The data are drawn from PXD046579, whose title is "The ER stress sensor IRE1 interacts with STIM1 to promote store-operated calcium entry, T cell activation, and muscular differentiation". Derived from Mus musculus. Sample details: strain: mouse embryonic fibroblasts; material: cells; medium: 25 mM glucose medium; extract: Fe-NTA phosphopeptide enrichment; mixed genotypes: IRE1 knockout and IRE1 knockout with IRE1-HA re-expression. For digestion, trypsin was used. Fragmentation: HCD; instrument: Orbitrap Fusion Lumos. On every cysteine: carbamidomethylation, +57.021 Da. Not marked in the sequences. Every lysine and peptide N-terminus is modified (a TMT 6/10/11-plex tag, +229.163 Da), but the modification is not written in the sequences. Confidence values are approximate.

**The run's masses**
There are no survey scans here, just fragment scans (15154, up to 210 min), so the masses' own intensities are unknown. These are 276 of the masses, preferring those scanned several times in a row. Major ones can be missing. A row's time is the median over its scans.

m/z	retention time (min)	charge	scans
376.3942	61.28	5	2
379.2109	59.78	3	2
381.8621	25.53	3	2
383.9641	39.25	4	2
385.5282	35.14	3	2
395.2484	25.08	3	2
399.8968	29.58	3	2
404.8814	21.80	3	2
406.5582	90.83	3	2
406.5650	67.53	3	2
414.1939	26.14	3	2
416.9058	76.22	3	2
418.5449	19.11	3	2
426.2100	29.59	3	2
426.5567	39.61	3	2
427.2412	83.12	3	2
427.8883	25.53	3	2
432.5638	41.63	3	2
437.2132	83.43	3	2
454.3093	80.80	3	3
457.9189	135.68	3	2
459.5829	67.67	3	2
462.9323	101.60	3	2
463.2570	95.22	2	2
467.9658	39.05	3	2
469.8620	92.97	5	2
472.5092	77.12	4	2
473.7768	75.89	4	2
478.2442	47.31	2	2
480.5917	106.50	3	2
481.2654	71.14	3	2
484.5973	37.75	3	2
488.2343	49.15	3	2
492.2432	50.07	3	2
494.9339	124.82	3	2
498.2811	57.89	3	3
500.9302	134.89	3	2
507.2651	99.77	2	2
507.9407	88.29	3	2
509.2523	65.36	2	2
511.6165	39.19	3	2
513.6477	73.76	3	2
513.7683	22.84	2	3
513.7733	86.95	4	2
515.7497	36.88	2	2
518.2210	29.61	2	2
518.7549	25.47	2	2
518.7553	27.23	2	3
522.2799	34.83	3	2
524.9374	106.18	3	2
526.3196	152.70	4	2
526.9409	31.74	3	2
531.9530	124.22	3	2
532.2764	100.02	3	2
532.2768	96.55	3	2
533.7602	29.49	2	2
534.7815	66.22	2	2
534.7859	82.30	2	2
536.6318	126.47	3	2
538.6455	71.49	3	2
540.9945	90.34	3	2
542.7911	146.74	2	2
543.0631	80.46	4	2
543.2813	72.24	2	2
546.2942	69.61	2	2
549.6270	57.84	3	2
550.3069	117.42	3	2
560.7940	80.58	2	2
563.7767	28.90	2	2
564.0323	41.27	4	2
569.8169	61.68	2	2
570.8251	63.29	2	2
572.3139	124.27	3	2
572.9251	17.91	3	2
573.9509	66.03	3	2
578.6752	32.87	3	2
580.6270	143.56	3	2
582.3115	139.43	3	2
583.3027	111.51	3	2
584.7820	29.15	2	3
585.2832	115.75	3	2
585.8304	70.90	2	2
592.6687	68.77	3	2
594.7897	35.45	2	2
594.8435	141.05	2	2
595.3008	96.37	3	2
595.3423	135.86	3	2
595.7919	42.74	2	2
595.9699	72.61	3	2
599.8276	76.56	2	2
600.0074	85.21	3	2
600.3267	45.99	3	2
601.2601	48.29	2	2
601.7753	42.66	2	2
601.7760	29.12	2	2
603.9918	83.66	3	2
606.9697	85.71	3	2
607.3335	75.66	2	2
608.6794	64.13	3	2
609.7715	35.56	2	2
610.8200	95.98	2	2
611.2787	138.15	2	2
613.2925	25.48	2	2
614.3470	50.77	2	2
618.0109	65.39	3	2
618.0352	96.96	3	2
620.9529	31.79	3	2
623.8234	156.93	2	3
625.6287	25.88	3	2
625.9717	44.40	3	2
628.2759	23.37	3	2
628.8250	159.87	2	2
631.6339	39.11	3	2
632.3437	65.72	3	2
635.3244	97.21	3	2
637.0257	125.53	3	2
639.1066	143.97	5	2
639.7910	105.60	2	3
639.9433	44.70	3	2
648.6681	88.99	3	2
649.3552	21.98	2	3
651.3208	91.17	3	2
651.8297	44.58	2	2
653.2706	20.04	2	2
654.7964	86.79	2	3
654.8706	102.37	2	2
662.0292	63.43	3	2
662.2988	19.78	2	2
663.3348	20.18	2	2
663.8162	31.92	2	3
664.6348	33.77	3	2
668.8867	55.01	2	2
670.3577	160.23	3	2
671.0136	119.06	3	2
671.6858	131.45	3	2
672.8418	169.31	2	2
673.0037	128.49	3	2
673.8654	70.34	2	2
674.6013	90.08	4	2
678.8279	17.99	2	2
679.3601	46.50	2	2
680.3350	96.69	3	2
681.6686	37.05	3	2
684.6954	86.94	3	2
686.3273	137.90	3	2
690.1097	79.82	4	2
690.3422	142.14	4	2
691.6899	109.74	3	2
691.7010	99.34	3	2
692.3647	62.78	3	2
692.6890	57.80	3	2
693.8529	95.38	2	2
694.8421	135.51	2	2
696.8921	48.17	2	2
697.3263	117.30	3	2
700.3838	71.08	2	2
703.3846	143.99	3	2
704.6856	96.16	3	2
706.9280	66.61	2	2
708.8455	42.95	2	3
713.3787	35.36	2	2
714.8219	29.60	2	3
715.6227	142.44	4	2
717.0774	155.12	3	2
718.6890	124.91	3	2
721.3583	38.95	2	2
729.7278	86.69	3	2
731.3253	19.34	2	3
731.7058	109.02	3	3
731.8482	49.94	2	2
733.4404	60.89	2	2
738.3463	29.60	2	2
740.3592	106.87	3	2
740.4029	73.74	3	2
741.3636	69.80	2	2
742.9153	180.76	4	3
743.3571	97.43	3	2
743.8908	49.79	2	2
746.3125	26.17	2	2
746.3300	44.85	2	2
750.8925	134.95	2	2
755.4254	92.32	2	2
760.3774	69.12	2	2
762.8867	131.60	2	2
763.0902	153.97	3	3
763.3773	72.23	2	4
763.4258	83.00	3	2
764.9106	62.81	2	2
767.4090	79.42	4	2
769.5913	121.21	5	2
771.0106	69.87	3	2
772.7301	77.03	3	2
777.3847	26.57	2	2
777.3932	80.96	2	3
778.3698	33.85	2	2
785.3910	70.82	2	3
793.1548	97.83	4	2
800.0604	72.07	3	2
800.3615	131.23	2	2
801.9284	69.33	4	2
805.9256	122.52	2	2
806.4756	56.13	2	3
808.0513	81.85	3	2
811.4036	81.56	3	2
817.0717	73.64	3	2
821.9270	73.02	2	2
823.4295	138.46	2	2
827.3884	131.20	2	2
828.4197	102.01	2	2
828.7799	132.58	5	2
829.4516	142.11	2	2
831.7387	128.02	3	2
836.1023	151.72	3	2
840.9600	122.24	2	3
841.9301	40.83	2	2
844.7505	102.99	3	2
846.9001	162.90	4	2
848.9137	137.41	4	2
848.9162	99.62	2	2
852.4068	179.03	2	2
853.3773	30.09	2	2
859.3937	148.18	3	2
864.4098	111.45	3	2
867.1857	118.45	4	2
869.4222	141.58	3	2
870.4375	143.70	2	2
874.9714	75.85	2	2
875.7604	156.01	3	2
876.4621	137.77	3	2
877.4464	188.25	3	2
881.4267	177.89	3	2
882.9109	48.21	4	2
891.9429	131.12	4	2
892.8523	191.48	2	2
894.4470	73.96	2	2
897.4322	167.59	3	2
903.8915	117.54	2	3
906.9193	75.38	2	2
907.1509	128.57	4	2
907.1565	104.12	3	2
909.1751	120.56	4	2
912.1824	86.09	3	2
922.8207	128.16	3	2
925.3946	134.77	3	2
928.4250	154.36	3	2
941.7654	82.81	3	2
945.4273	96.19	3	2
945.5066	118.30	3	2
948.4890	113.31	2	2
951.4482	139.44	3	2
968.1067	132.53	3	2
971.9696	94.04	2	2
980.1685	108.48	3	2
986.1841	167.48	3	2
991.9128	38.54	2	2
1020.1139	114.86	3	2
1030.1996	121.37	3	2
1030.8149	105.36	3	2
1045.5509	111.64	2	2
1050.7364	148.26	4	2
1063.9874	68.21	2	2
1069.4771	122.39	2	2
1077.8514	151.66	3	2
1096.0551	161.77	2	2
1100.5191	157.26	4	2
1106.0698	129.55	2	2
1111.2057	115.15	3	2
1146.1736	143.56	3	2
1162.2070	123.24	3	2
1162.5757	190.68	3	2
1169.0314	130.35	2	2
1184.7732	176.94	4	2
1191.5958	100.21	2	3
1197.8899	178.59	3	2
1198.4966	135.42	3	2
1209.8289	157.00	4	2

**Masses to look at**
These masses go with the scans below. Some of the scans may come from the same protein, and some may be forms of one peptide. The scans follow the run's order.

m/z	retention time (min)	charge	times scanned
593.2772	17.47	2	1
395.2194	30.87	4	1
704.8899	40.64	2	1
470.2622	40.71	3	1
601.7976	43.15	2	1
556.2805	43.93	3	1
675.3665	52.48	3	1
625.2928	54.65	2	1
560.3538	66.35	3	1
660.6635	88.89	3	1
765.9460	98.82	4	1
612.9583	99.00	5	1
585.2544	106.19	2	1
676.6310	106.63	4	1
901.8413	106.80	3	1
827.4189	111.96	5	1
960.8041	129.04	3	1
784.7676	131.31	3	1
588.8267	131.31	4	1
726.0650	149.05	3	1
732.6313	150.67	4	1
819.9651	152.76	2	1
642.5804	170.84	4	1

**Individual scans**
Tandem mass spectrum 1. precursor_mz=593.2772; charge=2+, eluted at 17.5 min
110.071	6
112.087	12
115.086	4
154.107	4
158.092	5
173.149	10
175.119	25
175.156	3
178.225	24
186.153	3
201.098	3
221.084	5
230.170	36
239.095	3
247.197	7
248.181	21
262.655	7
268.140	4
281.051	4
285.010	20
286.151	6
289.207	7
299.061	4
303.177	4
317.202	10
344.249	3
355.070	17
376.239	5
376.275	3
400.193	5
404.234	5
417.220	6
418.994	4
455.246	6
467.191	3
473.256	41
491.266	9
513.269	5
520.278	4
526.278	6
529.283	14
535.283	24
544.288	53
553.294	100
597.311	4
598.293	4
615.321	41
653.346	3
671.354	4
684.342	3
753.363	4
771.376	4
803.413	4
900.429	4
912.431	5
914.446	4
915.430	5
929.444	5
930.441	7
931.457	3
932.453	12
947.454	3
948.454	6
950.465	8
Peptide candidates:
* SSS(+79.97)PTNQR: 99%
Protein: YEATS domain-containing protein 2 (Yeats2, Q3TUF7)
Fragment assignments: immonium R-17 at 112.09; y(1)-17 at 158.09; y(1) at 175.12; whole tag at 230.17; y(2)-17 at 286.15; a(1) at 289.21; y(2) at 303.18; b(1) at 317.20; a(2) at 376.24; y(3)-17 at 400.19; b(2) at 404.23; y(3) at 417.22; b(3)-98 at 473.26; prec-98^2+ at 544.29; y(5)-18 at 597.31; y(5)-17 at 598.29; y(5) at 615.32; b(5)-98 at 671.35; y(6)-98 at 684.34; y(7)-98 at 771.38

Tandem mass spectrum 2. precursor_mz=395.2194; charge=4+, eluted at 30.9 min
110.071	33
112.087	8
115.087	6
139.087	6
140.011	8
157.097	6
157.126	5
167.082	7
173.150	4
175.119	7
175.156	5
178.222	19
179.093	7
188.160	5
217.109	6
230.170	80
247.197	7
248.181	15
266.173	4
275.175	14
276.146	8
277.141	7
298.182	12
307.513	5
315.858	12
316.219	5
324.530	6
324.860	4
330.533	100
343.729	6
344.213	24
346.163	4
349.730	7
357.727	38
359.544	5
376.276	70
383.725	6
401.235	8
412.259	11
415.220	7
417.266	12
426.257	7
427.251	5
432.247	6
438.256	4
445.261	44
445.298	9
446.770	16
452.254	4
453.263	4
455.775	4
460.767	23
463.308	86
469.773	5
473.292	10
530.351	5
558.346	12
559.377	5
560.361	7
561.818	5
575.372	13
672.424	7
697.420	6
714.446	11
Peptide candidates:
* NTIRHS(+79.97)PSK: 99%
Protein: Microtubule cross-linking factor 2 (Mtcl2, E1U8D0)
Fragment assignments: immonium H at 110.07; immonium R-17 at 112.09; whole tag at 230.17; a(1) at 316.22; b(1) at 344.21; b(4)^2+ at 357.73; y(1) at 376.28; y(5)-98^2+ at 383.73; a(2) at 417.27; b(5)^2+ at 426.26; b(2)-18 at 427.25; b(2) at 445.26; y(2)-18 at 445.30; b(6)-98^2+ at 460.77; y(2) at 463.31; a(3) at 530.35; b(3) at 558.35; y(3) at 560.36; b(4)-17 at 697.42; b(4) at 714.45

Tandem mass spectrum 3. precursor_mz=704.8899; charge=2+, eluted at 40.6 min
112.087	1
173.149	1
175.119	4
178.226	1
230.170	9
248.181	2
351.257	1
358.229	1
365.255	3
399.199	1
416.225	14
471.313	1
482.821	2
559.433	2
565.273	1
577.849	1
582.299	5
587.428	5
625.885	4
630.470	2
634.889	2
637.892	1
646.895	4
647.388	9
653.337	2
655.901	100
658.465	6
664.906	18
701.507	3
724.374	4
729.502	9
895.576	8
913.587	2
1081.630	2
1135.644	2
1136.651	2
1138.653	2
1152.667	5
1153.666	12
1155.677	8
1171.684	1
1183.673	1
Peptide candidates:
* KAAPS(+79.97)PSGR: 99%
Protein: Scavenger receptor class F member 2 (Scarf2, P59222)
Fragment assignments: immonium R-17 at 112.09; y(1) at 175.12; whole tag at 230.17; y(4)-17 at 399.20; y(4) at 416.23; a(1) at 559.43; y(6)-98 at 582.30; b(1) at 587.43; a(2) at 630.47; y(7)-98 at 653.34; prec-98^2+ at 655.90; b(2) at 658.47; a(3) at 701.51; y(8)-98 at 724.37; b(3) at 729.50; b(5)-98 at 895.58

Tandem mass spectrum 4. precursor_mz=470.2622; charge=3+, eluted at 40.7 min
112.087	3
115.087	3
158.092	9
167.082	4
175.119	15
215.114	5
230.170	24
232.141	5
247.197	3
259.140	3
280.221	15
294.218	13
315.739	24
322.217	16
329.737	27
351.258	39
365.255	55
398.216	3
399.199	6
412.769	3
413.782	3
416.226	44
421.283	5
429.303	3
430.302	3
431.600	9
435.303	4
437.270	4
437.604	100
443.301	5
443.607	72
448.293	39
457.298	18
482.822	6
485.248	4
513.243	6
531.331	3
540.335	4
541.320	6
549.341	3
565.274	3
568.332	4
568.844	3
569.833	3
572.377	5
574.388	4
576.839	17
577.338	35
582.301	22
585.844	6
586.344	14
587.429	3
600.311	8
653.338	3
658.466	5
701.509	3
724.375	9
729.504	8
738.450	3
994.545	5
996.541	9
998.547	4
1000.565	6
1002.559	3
The same neutral mass as scan 3, in a different charge state and at about the same time. Shared peaks include scan 3's b(1), b(2), b(3), y(1) and y(4).
Peptide candidates:
* KAAPS(+79.97)PSGR: 99%
Protein: Scavenger receptor class F member 2 (Scarf2, P59222)
Fragment assignments: immonium R-17 at 112.09; y(1)-17 at 158.09; y(1) at 175.12; y(2)-17 at 215.11; whole tag at 230.17; y(2) at 232.14; b(1)^2+ at 294.22; b(2)^2+ at 329.74; b(3)^2+ at 365.26; y(4)-18 at 398.22; y(4)-17 at 399.20; b(4)^2+ at 413.78; y(4) at 416.23; prec-98^3+ at 437.60; b(5)-98^2+ at 448.29; y(5)-98 at 485.25; b(7)-98^2+ at 540.34; b(8)-98^2+ at 568.84; y(6)-98 at 582.30; b(1) at 587.43; y(7)-98 at 653.34; b(2) at 658.47; a(3) at 701.51; y(8)-98 at 724.38; b(3) at 729.50

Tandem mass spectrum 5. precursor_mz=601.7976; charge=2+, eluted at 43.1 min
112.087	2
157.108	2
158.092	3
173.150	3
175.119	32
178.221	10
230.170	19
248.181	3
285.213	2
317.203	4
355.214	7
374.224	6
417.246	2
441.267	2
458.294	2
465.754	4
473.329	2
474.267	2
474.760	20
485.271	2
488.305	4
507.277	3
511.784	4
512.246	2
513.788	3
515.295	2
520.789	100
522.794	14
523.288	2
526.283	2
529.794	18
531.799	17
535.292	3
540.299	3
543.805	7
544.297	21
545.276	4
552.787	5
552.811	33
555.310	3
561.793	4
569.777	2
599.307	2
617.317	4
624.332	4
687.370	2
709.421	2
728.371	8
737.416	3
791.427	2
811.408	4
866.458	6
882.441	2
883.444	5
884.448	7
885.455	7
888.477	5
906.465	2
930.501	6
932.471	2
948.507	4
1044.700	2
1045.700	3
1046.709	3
Peptide candidates:
* SGPS(+79.97)FSRR: 55%
* SGPSFS(+79.97)RR: 40%
Protein: Phosphatidylinositol 4-phosphate 5-kinase type-1 alpha (Pip5k1a, P70182)
Fragment assignments, assuming the first: immonium R-17 at 112.09; y(1)-18 at 157.11; y(1)-17 at 158.09; y(1) at 175.12; whole tag at 230.17; b(1) at 317.20; b(2) at 374.22; b(7)-98^2+ at 465.75; b(4)-98 at 540.30; prec-98^2+ at 552.81; b(5)-98 at 687.37; b(7)-98 at 930.50

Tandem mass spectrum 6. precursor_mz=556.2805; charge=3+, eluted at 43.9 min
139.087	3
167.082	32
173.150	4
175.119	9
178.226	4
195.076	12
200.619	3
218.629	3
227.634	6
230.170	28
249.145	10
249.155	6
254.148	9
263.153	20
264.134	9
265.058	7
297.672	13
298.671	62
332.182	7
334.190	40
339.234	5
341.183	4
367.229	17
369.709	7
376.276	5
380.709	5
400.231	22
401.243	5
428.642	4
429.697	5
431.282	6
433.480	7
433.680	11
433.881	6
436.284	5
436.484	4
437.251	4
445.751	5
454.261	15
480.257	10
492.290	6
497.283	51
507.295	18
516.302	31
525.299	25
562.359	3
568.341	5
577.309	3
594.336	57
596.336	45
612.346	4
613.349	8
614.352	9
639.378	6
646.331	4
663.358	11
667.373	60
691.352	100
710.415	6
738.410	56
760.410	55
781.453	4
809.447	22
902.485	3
Peptide candidates:
* HSAAAAAPS(+79.97)PPPAGR: 99%
Protein: Scavenger receptor class F member 2 (Scarf2, P59222)
Fragment assignments: y(1) at 175.12; y(4)^2+ at 200.62; b(2)-18^2+ at 218.63; b(2)^2+ at 227.63; whole tag at 230.17; y(5)^2+ at 249.15; b(3)-18^2+ at 254.15; b(3)^2+ at 263.15; PS(+79.97) internal at 265.06; y(6)^2+ at 297.67; b(4)^2+ at 298.67; y(7)-98^2+ at 332.18; b(5)^2+ at 334.19; a(1) at 339.23; b(1) at 367.23; b(6)^2+ at 369.71; y(8)-98^2+ at 380.71; y(4) at 400.23; y(8)^2+ at 429.70; b(2) at 454.26; y(5)-17 at 480.26; y(5) at 497.28; b(3) at 525.30; a(4) at 568.34; y(6)-17 at 577.31; y(6) at 594.34; b(4) at 596.34; a(5) at 639.38; y(7)-98 at 663.36; b(5) at 667.37; a(6) at 710.42; b(6) at 738.41; y(8)-98 at 760.41; a(7) at 781.45; b(7) at 809.45; y(10)-98 at 902.49

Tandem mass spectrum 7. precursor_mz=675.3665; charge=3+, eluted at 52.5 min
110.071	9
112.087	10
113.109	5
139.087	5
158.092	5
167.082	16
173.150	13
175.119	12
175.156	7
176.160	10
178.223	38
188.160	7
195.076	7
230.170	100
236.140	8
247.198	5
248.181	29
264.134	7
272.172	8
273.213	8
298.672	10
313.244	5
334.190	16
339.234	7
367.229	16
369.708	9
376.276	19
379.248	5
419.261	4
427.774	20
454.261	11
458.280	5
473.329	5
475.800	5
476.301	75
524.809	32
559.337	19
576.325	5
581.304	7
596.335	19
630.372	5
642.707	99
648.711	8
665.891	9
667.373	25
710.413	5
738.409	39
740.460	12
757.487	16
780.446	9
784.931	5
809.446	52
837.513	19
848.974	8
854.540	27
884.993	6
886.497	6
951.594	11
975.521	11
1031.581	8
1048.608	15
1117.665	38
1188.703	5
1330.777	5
Against scan 6, this peptide measures about 357.26 Da heavier. The peaks in common include scan 6's b(2), b(4), b(4)^2+, b(5), b(5)^2+, b(6), b(6)^2+ and b(7). Shifted by that mass, divided by the ion's charge: that scan's y(4) to 757.49 (y(5) here), y(4)^2+ to 379.25 (y(5)^2+ here), y(5) to 854.54 (y(6) here), y(5)^2+ to 427.77 (y(6)^2+ here), y(6) to 951.59 (y(7) here).
Peptide candidates:
* HSAAAAAPS(+79.97)PPPAGRK: 99%
Protein: Scavenger receptor class F member 2 (Scarf2, P59222)
Fragment assignments: immonium H at 110.07; immonium R-17 at 112.09; whole tag at 230.17; b(4)^2+ at 298.67; b(5)^2+ at 334.19; a(1) at 339.23; b(1) at 367.23; b(6)^2+ at 369.71; y(1) at 376.28; y(5)^2+ at 379.25; y(6)-17^2+ at 419.26; y(6)^2+ at 427.77; b(2) at 454.26; y(7)^2+ at 476.30; y(9)-98^2+ at 559.34; PPPAGR internal at 576.33; b(4) at 596.34; y(11)-98^2+ at 630.37; prec-98^3+ at 642.71; y(12)-98^2+ at 665.89; b(5) at 667.37; a(6) at 710.41; b(6) at 738.41; y(5)-17 at 740.46; y(5) at 757.49; y(15)-98^2+ at 780.45; b(7) at 809.45; y(6)-17 at 837.51; y(6) at 854.54; y(7) at 951.59; b(9)-98 at 975.52; y(9)-98 at 1117.67; y(10)-98 at 1188.70; y(12)-98 at 1330.78

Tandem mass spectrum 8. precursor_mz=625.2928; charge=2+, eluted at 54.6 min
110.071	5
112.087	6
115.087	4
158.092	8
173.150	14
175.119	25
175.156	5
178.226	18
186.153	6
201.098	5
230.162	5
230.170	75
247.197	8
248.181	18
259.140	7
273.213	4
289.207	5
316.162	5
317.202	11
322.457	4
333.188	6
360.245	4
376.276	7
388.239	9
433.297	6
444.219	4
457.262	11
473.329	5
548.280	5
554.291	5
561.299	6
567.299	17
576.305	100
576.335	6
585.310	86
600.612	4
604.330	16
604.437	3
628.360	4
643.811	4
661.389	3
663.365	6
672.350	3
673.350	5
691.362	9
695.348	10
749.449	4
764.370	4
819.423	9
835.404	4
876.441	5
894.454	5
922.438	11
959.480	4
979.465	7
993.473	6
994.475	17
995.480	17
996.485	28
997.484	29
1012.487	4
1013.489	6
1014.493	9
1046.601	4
Peptide candidates:
* SAS(+79.97)FSQGTR: 99%
Protein: GRB2-associated-binding protein 2 (Gab2, Q9Z1S8)
Fragment assignments: immonium R-17 at 112.09; y(1)-17 at 158.09; y(1) at 175.12; whole tag at 230.17; y(2)-17 at 259.14; a(1) at 289.21; y(3)-17 at 316.16; b(1) at 317.20; y(3) at 333.19; a(2) at 360.25; b(2) at 388.24; y(4)-17 at 444.22; b(3)-98 at 457.26; y(5) at 548.28; prec-98^2+ at 576.31; b(4)-98 at 604.33; b(5)-98 at 691.36; y(6) at 695.35; y(7)-98 at 764.37; b(6)-98 at 819.42; y(8)-98 at 835.40; b(7)-98 at 876.44

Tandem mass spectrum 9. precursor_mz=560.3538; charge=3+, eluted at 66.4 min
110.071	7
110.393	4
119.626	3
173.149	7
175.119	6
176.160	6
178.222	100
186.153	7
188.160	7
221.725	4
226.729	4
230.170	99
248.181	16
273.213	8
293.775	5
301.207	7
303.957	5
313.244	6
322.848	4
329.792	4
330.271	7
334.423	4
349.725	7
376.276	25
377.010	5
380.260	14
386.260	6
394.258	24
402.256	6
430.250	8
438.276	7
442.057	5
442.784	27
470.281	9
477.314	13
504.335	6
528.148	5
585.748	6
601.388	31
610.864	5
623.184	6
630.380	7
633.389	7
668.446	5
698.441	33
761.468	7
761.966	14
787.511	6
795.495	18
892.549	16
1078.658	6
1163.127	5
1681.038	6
Peptide candidates:
* AEKPPPPQK: 99%
Protein: Scavenger receptor class F member 2 (Scarf2, P59222)
Fragment assignments: whole tag at 230.17; a(1) at 273.21; b(1) at 301.21; y(4)^2+ at 349.73; y(1) at 376.28; b(3)^2+ at 394.26; a(2) at 402.26; b(2) at 430.25; b(4)^2+ at 442.78; y(2) at 504.34; y(3) at 601.39; y(4) at 698.44; b(3) at 787.51; y(5) at 795.50; y(6) at 892.55; b(6) at 1078.66

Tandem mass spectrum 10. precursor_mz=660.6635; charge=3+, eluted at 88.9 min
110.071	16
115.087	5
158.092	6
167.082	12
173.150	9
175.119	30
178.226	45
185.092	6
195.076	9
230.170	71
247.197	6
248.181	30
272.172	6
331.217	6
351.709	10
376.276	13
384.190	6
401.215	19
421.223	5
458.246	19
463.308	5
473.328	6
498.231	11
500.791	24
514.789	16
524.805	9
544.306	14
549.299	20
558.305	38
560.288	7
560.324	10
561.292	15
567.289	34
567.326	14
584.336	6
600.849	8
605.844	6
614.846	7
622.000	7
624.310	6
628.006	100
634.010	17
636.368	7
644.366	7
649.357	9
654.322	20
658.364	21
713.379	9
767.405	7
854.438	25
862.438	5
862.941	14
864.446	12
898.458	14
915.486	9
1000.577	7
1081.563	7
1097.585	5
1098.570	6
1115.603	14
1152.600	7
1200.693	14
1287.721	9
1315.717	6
Peptide candidates:
* TRNEAGGLSLSPS(+79.97)PER: 98%
Protein: Scavenger receptor class F member 2 (Scarf2, P59222)
Fragment assignments: y(1)-17 at 158.09; SP-18 internal at 167.08; y(1) at 175.12; SP internal at 185.09; whole tag at 230.17; b(1) at 331.22; y(3)-17 at 384.19; y(3) at 401.22; b(6)-17^2+ at 421.22; b(7)^2+ at 458.25; b(8)^2+ at 514.79; b(9)-18^2+ at 549.30; b(9)^2+ at 558.31; y(5)-98 at 567.29; b(3)-17 at 584.34; b(10)-18^2+ at 605.84; b(10)^2+ at 614.85; prec-98^3+ at 628.01; b(11)-18^2+ at 649.36; y(6)-98 at 654.32; b(11)^2+ at 658.36; b(4)-17 at 713.38; y(7)-98 at 767.41; y(8)-98 at 854.44; b(7)-17 at 898.46; b(7) at 915.49; y(11)-98 at 1081.56; b(9)-18 at 1097.59; b(9)-17 at 1098.57; b(9) at 1115.60; y(12)-98 at 1152.60; a(11) at 1287.72; b(11) at 1315.72

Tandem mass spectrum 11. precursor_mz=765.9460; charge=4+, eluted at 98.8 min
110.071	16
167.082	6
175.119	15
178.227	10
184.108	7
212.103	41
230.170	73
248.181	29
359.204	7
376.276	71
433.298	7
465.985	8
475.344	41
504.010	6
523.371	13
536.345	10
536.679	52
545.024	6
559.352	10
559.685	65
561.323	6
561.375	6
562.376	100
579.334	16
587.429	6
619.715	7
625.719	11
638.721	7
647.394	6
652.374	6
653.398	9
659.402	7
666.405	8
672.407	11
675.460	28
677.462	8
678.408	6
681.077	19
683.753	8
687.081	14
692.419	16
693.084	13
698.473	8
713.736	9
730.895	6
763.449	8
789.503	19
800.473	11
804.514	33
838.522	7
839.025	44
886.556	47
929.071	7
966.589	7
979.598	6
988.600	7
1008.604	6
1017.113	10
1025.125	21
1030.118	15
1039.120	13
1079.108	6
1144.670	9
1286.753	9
Peptide candidates:
* KTKPPRPDS(+79.97)PTTTPNISVK: 99%
Protein: ETS-related transcription factor Elf-1 (Elf1, Q60775)
Fragment assignments: PN-28 internal at 184.11; PN internal at 212.10; whole tag at 230.17; y(1) at 376.28; b(6)^3+ at 465.99; y(2) at 475.34; b(3)^2+ at 523.37; b(8)^3+ at 536.68; y(3) at 562.38; b(1) at 587.43; y(4) at 675.46; b(6)^2+ at 698.47; y(5) at 789.50; b(8)^2+ at 804.51; b(9)-98^2+ at 839.03; y(6) at 886.56; b(12)-98^2+ at 988.60; b(13)-98^2+ at 1039.12; b(13)-18^2+ at 1079.11; b(15)-98^2+ at 1144.67; y(10) at 1286.75

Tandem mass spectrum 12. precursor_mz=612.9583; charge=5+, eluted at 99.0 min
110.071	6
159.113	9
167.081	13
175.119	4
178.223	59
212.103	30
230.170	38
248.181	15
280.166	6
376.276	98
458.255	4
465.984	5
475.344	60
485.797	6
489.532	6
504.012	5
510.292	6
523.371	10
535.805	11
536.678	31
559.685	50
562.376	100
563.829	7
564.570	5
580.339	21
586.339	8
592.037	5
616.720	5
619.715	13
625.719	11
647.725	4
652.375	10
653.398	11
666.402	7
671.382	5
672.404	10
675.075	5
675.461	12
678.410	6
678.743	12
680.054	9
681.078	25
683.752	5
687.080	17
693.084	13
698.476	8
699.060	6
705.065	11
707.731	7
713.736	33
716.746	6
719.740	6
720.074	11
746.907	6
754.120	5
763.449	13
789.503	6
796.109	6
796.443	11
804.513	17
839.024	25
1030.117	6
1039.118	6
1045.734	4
Same neutral mass as scan 11, at another charge and at about the same time. The peaks in common include scan 11's b(6)^3+, b(8)^2+, b(8)^3+, y(1), y(2), y(3), y(4) and y(5).
Peptide candidates:
* KTKPPRPDS(+79.97)PTTTPNISVK: 95%
Protein: ETS-related transcription factor Elf-1 (Elf1, Q60775)
Fragment assignments: PN internal at 212.10; whole tag at 230.17; y(1) at 376.28; b(6)^3+ at 465.98; y(2) at 475.34; y(7)-17^2+ at 485.80; b(3)^2+ at 523.37; b(8)^3+ at 536.68; y(3) at 562.38; y(4) at 675.46; b(6)^2+ at 698.48; y(5) at 789.50; b(15)^3+ at 796.11; b(15)^3+ iso1 at 796.44; b(8)^2+ at 804.51; b(9)-98^2+ at 839.02; b(13)-98^2+ at 1039.12; b(3) at 1045.73

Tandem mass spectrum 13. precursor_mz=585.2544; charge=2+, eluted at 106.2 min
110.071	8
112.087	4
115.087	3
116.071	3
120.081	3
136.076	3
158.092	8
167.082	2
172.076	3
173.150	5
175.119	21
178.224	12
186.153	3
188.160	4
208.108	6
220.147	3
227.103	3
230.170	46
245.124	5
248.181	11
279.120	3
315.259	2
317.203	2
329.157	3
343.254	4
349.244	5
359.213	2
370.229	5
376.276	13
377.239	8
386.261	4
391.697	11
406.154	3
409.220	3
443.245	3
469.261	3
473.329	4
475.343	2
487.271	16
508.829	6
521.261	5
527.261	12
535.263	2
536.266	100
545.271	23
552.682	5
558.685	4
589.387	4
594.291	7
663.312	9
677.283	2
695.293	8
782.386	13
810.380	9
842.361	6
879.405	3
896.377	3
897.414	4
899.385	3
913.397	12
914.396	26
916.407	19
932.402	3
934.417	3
Peptide candidates:
* FCGS(+79.97)FSR: 99%
Protein: Scavenger receptor class F member 2 (Scarf2, P59222)
Fragment assignments: immonium R-17 at 112.09; immonium F at 120.08; y(1)-17 at 158.09; y(1) at 175.12; whole tag at 230.17; y(2)-17 at 245.12; a(1) at 349.24; b(1) at 377.24; y(3) at 409.22; y(5)-98 at 535.26; prec-98^2+ at 536.27; b(3) at 594.29; b(4)-98 at 663.31; y(6)-98 at 695.29; b(5)-98 at 810.38; b(6)-98 at 897.41

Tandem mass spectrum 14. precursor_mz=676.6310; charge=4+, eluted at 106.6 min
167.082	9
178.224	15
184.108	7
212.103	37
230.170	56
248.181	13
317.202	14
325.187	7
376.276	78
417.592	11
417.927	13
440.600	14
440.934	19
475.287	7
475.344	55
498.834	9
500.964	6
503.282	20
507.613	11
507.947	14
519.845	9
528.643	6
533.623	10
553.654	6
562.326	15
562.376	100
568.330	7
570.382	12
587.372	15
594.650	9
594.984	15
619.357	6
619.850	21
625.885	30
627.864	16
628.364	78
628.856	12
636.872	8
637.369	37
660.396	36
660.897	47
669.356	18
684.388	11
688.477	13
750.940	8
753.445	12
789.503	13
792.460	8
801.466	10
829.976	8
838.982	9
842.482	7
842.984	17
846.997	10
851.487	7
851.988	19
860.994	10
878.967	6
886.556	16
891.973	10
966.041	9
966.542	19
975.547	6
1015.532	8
Against scan 11, the neutral mass is about 357.26 Da lighter. Shared peaks include that scan's y(1), y(2), y(3), y(5) and y(6). Moved by the same mass, divided by the ion's charge: scan 11's b(6)^2+ to 519.85 (b(5)^2+ here), b(8)^2+ to 625.89 (b(7)^2+ here), b(8)^3+ to 417.59 (b(7)^3+ here).
Peptide candidates:
* TKPPRPDS(+79.97)PTTTPNISVK: 98%
Protein: ETS-related transcription factor Elf-1 (Elf1, Q60775)
Fragment assignments: whole tag at 230.17; PNI internal at 325.19; y(1) at 376.28; b(7)^3+ at 417.59; b(7)^3+ iso1 at 417.93; y(2) at 475.34; b(5)^2+ at 519.85; y(3) at 562.38; b(7)^2+ at 625.89; b(8)-98^2+ at 660.40; b(8)-98^2+ iso1 at 660.90; b(2) at 688.48; y(5) at 789.50; y(6) at 886.56; b(14)-98^2+ at 966.04; b(14)-98^2+ iso1 at 966.54

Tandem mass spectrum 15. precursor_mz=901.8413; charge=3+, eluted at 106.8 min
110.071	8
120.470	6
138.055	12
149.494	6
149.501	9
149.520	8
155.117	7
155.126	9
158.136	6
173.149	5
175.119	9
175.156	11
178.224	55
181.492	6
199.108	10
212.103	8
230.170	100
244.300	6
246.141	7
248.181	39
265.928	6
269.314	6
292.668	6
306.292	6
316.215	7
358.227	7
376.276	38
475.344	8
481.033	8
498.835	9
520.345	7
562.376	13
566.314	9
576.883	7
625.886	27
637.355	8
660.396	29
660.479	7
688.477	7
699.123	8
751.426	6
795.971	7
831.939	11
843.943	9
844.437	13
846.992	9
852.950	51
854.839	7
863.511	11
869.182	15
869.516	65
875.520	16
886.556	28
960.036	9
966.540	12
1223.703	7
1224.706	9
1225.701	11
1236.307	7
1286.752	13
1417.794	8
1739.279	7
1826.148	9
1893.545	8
The same neutral mass as scan 14, in a different charge state and at about the same time. Recurring here: scan 14's b(2), b(7)^2+, y(1), y(2), y(3) and y(6).
Peptide candidates:
* TKPPRPDS(+79.97)PTTTPNISVK: 90%
Protein: ETS-related transcription factor Elf-1 (Elf1, Q60775)
Fragment assignments: whole tag at 230.17; y(1) at 376.28; y(2) at 475.34; y(3) at 562.38; b(7)^2+ at 625.89; b(8)-98^2+ at 660.40; a(2) at 660.48; b(2) at 688.48; prec-98^3+ at 869.18; y(6) at 886.56; y(10) at 1286.75

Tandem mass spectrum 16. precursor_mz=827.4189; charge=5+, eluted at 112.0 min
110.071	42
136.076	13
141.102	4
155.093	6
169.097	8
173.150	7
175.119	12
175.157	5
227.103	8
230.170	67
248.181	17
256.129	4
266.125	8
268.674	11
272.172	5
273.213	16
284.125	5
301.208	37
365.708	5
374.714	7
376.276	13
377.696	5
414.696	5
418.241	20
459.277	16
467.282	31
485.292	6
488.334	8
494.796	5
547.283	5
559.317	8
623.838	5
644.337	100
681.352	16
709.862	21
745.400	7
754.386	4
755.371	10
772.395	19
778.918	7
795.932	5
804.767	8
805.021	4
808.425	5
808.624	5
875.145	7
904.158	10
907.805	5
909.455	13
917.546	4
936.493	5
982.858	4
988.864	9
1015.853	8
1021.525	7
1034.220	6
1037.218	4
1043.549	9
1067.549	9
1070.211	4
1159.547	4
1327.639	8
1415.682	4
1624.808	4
Peptide candidates:
* APSPT(+79.97)TAAGEESCKKPEPLSPASYHQPEGVSR: 35%
* APSPTT(+79.97)AAGEESCKKPEPLSPASYHQPEGVSR: 25%
* APS(+79.97)PTTAAGEESCKKPEPLSPASYHQPEGVSR: 25%
Protein: Microtubule cross-linking factor 2 (Mtcl2, E1U8D0)
Fragment assignments, assuming the first: immonium H at 110.07; immonium Y at 136.08; PA-28 internal at 141.10; PA internal at 169.10; y(1) at 175.12; PE internal at 227.10; whole tag at 230.17; SPA internal at 256.13; HQ internal at 266.13; a(1) at 273.21; PEG internal at 284.13; b(1) at 301.21; y(7)-18^2+ at 377.70; y(4) at 418.24; b(3)-18 at 467.28; b(3) at 485.29; y(5) at 547.28; y(6) at 644.34; y(7)-18 at 754.39; y(7)-17 at 755.37; y(7) at 772.40; y(8) at 909.46; y(10) at 1159.55; y(12) at 1327.64; y(15) at 1624.81

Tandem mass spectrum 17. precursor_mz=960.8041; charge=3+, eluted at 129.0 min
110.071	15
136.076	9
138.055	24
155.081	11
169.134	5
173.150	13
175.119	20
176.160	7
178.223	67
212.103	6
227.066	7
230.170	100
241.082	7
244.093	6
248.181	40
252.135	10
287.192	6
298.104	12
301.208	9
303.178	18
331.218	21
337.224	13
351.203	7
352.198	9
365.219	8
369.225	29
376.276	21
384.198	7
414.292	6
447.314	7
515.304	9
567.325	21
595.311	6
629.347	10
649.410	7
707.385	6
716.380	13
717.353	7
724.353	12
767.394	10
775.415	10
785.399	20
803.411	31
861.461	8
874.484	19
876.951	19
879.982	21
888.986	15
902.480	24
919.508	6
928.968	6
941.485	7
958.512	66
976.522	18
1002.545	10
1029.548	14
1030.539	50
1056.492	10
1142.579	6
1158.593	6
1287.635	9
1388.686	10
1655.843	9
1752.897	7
Peptide candidates:
* TPSNSSVQPPGLTEEAPGPAS(+79.97)PTPPR: 98%
Protein: Scavenger receptor class F member 2 (Scarf2, P59222)
Fragment assignments: PG internal at 155.08; y(1) at 175.12; whole tag at 230.17; PPG internal at 252.14; b(1) at 331.22; y(3)-17 at 352.20; PPGL internal at 365.22; y(3) at 369.23; b(3) at 515.30; y(5) at 567.33; PPGLTE internal at 595.31; b(4) at 629.35; y(7)-98 at 707.39; b(5) at 716.38; a(6) at 775.42; b(6)-18 at 785.40; b(6) at 803.41; y(9)-98 at 861.46; a(7) at 874.48; y(18)-98^2+ at 876.95; b(7) at 902.48; y(10)-98 at 958.51; a(8) at 1002.55; y(11)-98 at 1029.55; b(8) at 1030.54; y(10) at 1056.49; y(12)-98 at 1158.59; y(13)-98 at 1287.64; y(14)-98 at 1388.69; y(17)-98 at 1655.84; y(18)-98 at 1752.90

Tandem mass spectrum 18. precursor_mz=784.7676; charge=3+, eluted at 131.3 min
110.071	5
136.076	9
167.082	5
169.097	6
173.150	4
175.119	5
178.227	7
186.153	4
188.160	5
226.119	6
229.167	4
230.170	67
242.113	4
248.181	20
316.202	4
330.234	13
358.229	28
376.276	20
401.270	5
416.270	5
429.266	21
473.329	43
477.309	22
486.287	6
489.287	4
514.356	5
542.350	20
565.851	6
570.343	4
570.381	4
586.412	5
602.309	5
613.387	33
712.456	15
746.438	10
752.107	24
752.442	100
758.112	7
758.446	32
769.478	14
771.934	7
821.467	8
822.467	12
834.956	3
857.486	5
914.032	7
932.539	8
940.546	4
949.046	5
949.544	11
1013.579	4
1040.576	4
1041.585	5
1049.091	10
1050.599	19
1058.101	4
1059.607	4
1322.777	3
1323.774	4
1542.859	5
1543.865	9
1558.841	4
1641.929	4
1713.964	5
Peptide candidates:
* QALAVGYQTAS(+79.97)PNRIPK: 80%
* QALAVGYQT(+79.97)ASPNRIPK: 20%
Protein: YEATS domain-containing protein 2 (Yeats2, Q3TUF7)
Fragment assignments, assuming the first: immonium Y at 136.08; whole tag at 230.17; a(1) at 330.23; b(1) at 358.23; y(1) at 376.28; a(2) at 401.27; b(2) at 429.27; y(2) at 473.33; y(6)^2+ at 477.31; a(3) at 514.36; b(3) at 542.35; y(3) at 586.41; b(4) at 613.39; b(5) at 712.46; prec-98^3+ at 752.11; b(6) at 769.48; y(12)-98^2+ at 771.93; y(13)-98^2+ at 821.47; b(14)-98^2+ at 834.96; b(7) at 932.54; y(16)-98^2+ at 949.05; y(16)-98^2+ iso1 at 949.54; y(10)-98 at 1322.78; y(10)-98 iso1 at 1323.77; y(12)-98 at 1542.86; y(13)-98 at 1641.93

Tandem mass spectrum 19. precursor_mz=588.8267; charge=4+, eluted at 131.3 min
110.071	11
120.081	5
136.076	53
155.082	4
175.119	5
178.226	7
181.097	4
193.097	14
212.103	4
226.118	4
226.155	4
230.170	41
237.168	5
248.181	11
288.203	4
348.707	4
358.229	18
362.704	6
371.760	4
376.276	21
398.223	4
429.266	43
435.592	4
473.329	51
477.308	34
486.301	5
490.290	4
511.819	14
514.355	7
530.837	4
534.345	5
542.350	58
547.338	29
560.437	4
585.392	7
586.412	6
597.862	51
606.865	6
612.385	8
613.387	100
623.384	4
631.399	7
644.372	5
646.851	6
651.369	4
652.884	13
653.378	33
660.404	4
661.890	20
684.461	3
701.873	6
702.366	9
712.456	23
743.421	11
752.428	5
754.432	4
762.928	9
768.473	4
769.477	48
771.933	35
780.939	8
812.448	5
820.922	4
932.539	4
Peptide candidates:
* QALAVGYQTAS(+79.97)PNRIPK: 99%
Protein: YEATS domain-containing protein 2 (Yeats2, Q3TUF7)
Fragment assignments: immonium Y at 136.08; PN internal at 212.10; whole tag at 230.17; y(2)^2+ at 237.17; b(1) at 358.23; y(4)^2+ at 371.76; y(1) at 376.28; b(2) at 429.27; y(2) at 473.33; y(6)^2+ at 477.31; y(7)-98^2+ at 511.82; a(3) at 514.36; b(3) at 542.35; y(8)-98^2+ at 547.34; a(4) at 585.39; y(3) at 586.41; y(9)-98^2+ at 597.86; b(4) at 613.39; y(9)^2+ at 646.85; y(10)-98^2+ at 661.89; a(5) at 684.46; y(10)-18^2+ at 701.87; y(10)-17^2+ at 702.37; b(5) at 712.46; y(11)-98^2+ at 743.42; b(6) at 769.48; y(12)-98^2+ at 771.93; y(12)^2+ at 820.92; b(7) at 932.54

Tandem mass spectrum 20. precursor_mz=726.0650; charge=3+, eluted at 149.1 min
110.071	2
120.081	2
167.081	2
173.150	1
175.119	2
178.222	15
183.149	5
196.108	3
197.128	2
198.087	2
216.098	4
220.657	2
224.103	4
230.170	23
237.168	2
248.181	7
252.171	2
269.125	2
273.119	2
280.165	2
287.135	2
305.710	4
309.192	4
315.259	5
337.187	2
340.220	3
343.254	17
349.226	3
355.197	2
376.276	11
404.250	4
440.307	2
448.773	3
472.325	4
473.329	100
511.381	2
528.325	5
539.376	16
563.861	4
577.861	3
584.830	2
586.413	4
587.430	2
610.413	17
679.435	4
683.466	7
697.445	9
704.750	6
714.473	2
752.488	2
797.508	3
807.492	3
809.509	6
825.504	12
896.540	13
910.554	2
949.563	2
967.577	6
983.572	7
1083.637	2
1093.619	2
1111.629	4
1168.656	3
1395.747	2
Peptide candidates:
* LPVASQASQGTGS(+79.97)PIPK: 98%
Protein: YEATS domain-containing protein 2 (Yeats2, Q3TUF7)
Fragment assignments: PV internal at 197.13; SQ-18 internal at 198.09; SQ internal at 216.10; whole tag at 230.17; y(2)^2+ at 237.17; ASQ-18 internal at 269.13; SQG internal at 273.12; ASQ internal at 287.14; a(1) at 315.26; b(1) at 343.25; PVAS internal at 355.20; y(1) at 376.28; b(2) at 440.31; y(2) at 473.33; a(3) at 511.38; b(3) at 539.38; y(3) at 586.41; b(4) at 610.41; b(5)-18 at 679.44; y(4) at 683.47; b(5) at 697.45; y(5)-98 at 752.49; a(6) at 797.51; b(6)-18 at 807.49; y(6)-98 at 809.51; b(6) at 825.50; b(7) at 896.54; y(7)-98 at 910.55; y(8)-98 at 967.58; b(8) at 983.57; a(9) at 1083.64; b(9)-18 at 1093.62; b(9) at 1111.63; b(10) at 1168.66; b(13)-98 at 1395.75

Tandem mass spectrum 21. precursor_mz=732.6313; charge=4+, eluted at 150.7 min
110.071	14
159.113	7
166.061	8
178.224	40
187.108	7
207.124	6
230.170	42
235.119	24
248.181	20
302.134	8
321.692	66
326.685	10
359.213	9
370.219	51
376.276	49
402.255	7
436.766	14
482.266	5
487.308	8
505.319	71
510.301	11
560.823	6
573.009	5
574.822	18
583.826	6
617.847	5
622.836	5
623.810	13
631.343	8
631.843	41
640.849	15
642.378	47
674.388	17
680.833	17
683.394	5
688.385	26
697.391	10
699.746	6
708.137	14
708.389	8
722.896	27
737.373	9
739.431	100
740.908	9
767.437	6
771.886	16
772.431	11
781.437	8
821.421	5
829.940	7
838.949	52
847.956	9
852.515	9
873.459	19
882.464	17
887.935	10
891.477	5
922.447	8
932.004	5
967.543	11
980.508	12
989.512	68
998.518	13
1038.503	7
Peptide candidates:
* ESKS(+79.97)FENISVDSVDLPHEK: 85%
* ES(+79.97)KSFENISVDSVDLPHEK: 15%
Protein: Rho GTPase-activating protein 29 (Arhgap29, Q8CGF1)
Fragment assignments, assuming the first: immonium H at 110.07; SV-28 internal at 159.11; SV internal at 187.11; PH-28 internal at 207.12; whole tag at 230.17; PH internal at 235.12; SVD internal at 302.13; y(3)^2+ at 321.69; b(1) at 359.21; y(4)^2+ at 370.22; y(1) at 376.28; b(3)^2+ at 402.26; b(4)-98^2+ at 436.77; y(2)-18 at 487.31; y(2) at 505.32; b(5)-98^2+ at 510.30; b(6)-98^2+ at 574.82; b(6)^2+ at 623.81; b(7)-98^2+ at 631.84; y(3) at 642.38; b(7)^2+ at 680.83; b(8)-98^2+ at 688.39; prec-98^4+ at 708.14; prec-98^4+ iso1 at 708.39; b(8)^2+ at 737.37; y(4) at 739.43; b(9)-18^2+ at 771.89; b(10)-98^2+ at 781.44; b(10)-18^2+ at 821.42; b(11)-98^2+ at 838.95; y(5) at 852.52; b(12)-98^2+ at 882.46; b(11)^2+ at 887.94; b(12)-18^2+ at 922.45; b(13)-98^2+ at 932.00; y(6) at 967.54; b(14)-98^2+ at 989.51; b(14)^2+ at 1038.50

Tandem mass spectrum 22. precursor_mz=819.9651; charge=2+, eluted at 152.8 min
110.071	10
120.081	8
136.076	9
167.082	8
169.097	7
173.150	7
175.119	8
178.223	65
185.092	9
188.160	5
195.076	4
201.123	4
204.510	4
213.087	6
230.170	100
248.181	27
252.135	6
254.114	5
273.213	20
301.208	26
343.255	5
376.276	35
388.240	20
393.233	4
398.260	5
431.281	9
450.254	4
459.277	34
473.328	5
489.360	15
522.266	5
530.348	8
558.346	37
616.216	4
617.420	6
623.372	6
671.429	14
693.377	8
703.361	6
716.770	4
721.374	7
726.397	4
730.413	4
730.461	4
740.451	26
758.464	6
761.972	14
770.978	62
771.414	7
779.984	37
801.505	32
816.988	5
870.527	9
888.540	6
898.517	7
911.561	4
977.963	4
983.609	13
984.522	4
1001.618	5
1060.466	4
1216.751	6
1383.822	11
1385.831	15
Peptide candidates:
* ASAVIS(+79.97)PSQLK: 95%
Protein: Lysine-specific demethylase 4C (Kdm4c, Q8VCD7)
Fragment assignments: PS-18 internal at 167.08; PS internal at 185.09; whole tag at 230.17; a(1) at 273.21; b(1) at 301.21; y(1) at 376.28; b(2) at 388.24; a(3) at 431.28; b(3) at 459.28; y(2) at 489.36; a(4) at 530.35; b(4) at 558.35; y(3) at 617.42; b(5) at 671.43; b(6)-98 at 740.45; prec-98^2+ at 770.98; y(5) at 801.51; y(6)-98 at 870.53; y(7)-98 at 983.61

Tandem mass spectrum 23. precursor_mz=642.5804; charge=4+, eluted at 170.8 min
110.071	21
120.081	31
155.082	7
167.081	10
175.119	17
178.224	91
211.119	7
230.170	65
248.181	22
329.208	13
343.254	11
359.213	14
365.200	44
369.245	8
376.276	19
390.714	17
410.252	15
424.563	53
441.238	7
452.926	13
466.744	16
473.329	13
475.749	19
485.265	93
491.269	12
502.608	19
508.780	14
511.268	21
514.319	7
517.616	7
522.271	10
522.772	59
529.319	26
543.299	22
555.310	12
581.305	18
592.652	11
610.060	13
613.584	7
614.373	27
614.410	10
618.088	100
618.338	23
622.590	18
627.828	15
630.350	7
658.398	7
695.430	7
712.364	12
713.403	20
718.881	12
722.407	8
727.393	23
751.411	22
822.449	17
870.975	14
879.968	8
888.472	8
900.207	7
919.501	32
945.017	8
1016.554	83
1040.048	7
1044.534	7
Peptide candidates:
* RPMDSLDARLS(+79.97)PPAGLFTSAR: 99%
Protein: Signal transducer and activator of transcription 5A (Stat5a, P42230)
Fragment assignments: immonium F at 120.08; y(1) at 175.12; whole tag at 230.17; b(4)^2+ at 365.20; b(9)^3+ at 424.56; y(10)^2+ at 508.78; b(7)^2+ at 522.77; y(5) at 581.31; prec-98^4+ at 618.09; prec-98^4+ iso1 at 618.34; b(9)-17^2+ at 627.83; b(4)-17 at 712.36; y(14)-98^2+ at 713.40; b(11)-98^2+ at 727.39; y(7) at 751.41; y(8) at 822.45; y(17)-98^2+ at 870.98; b(15)-98^2+ at 888.47; y(9) at 919.50; b(16)-98^2+ at 945.02; y(10) at 1016.55; b(7) at 1044.53

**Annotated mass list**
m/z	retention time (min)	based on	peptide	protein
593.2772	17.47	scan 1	SSS(+79.97)PTNQR	Yeats2
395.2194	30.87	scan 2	NTIRHS(+79.97)PSK	Mtcl2
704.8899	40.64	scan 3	KAAPS(+79.97)PSGR	Scarf2
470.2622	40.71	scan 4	KAAPS(+79.97)PSGR	Scarf2
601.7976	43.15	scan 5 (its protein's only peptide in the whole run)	SGPS(+79.97)FSRR (site uncertain)	Pip5k1a (rests on one peptide)
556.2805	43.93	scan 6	HSAAAAAPS(+79.97)PPPAGR	Scarf2
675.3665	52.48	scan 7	HSAAAAAPS(+79.97)PPPAGRK	Scarf2
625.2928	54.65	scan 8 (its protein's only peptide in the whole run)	SAS(+79.97)FSQGTR	Gab2 (rests on one peptide)
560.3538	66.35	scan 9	AEKPPPPQK	Scarf2
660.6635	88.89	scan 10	TRNEAGGLSLSPS(+79.97)PER	Scarf2
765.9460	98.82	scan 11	KTKPPRPDS(+79.97)PTTTPNISVK	Elf1
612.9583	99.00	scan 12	KTKPPRPDS(+79.97)PTTTPNISVK	Elf1
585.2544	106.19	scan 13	FCGS(+79.97)FSR	Scarf2
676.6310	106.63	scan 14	TKPPRPDS(+79.97)PTTTPNISVK	Elf1
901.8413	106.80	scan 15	TKPPRPDS(+79.97)PTTTPNISVK	Elf1
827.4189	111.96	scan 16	APSPT(+79.97)TAAGEESCKKPEPLSPASYHQPEGVSR (site uncertain)	Mtcl2
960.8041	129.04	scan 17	TPSNSSVQPPGLTEEAPGPAS(+79.97)PTPPR	Scarf2
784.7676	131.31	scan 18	QALAVGYQTAS(+79.97)PNRIPK (site uncertain)	Yeats2
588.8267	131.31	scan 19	QALAVGYQTAS(+79.97)PNRIPK	Yeats2
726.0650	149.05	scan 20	LPVASQASQGTGS(+79.97)PIPK	Yeats2
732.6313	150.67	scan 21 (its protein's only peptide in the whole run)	ESKS(+79.97)FENISVDSVDLPHEK (site uncertain)	Arhgap29 (rests on one peptide)
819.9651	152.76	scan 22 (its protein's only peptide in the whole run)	ASAVIS(+79.97)PSQLK	Kdm4c (rests on one peptide)
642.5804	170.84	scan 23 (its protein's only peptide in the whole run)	RPMDSLDARLS(+79.97)PPAGLFTSAR	Stat5a (rests on one peptide)

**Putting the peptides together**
- Scans 1, 18, 19 and 20: 3 peptides of YEATS domain-containing protein 2 (Yeats2, Q3TUF7). These scans cover residues 122-129, 522-538 and 1359-1375 of its 1407 residues.
- Scans 2 and 16: 2 peptides of Microtubule cross-linking factor 2 (Mtcl2, E1U8D0). These scans cover residues 1534-1565 and 1627-1635 of its 1654 residues.
- Scans 3, 4, 6, 7, 9, 10, 13 and 17: 7 peptides of Scavenger receptor class F member 2 (Scarf2, P59222). These scans cover residues 480-486, 628-643, 664-687, 690-715 and 759-767 of its 833 residues.
- Scans 11, 12, 14 and 15: 2 peptides of ETS-related transcription factor Elf-1 (Elf1, Q60775). These scans cover residues 179-197 of its 612 residues.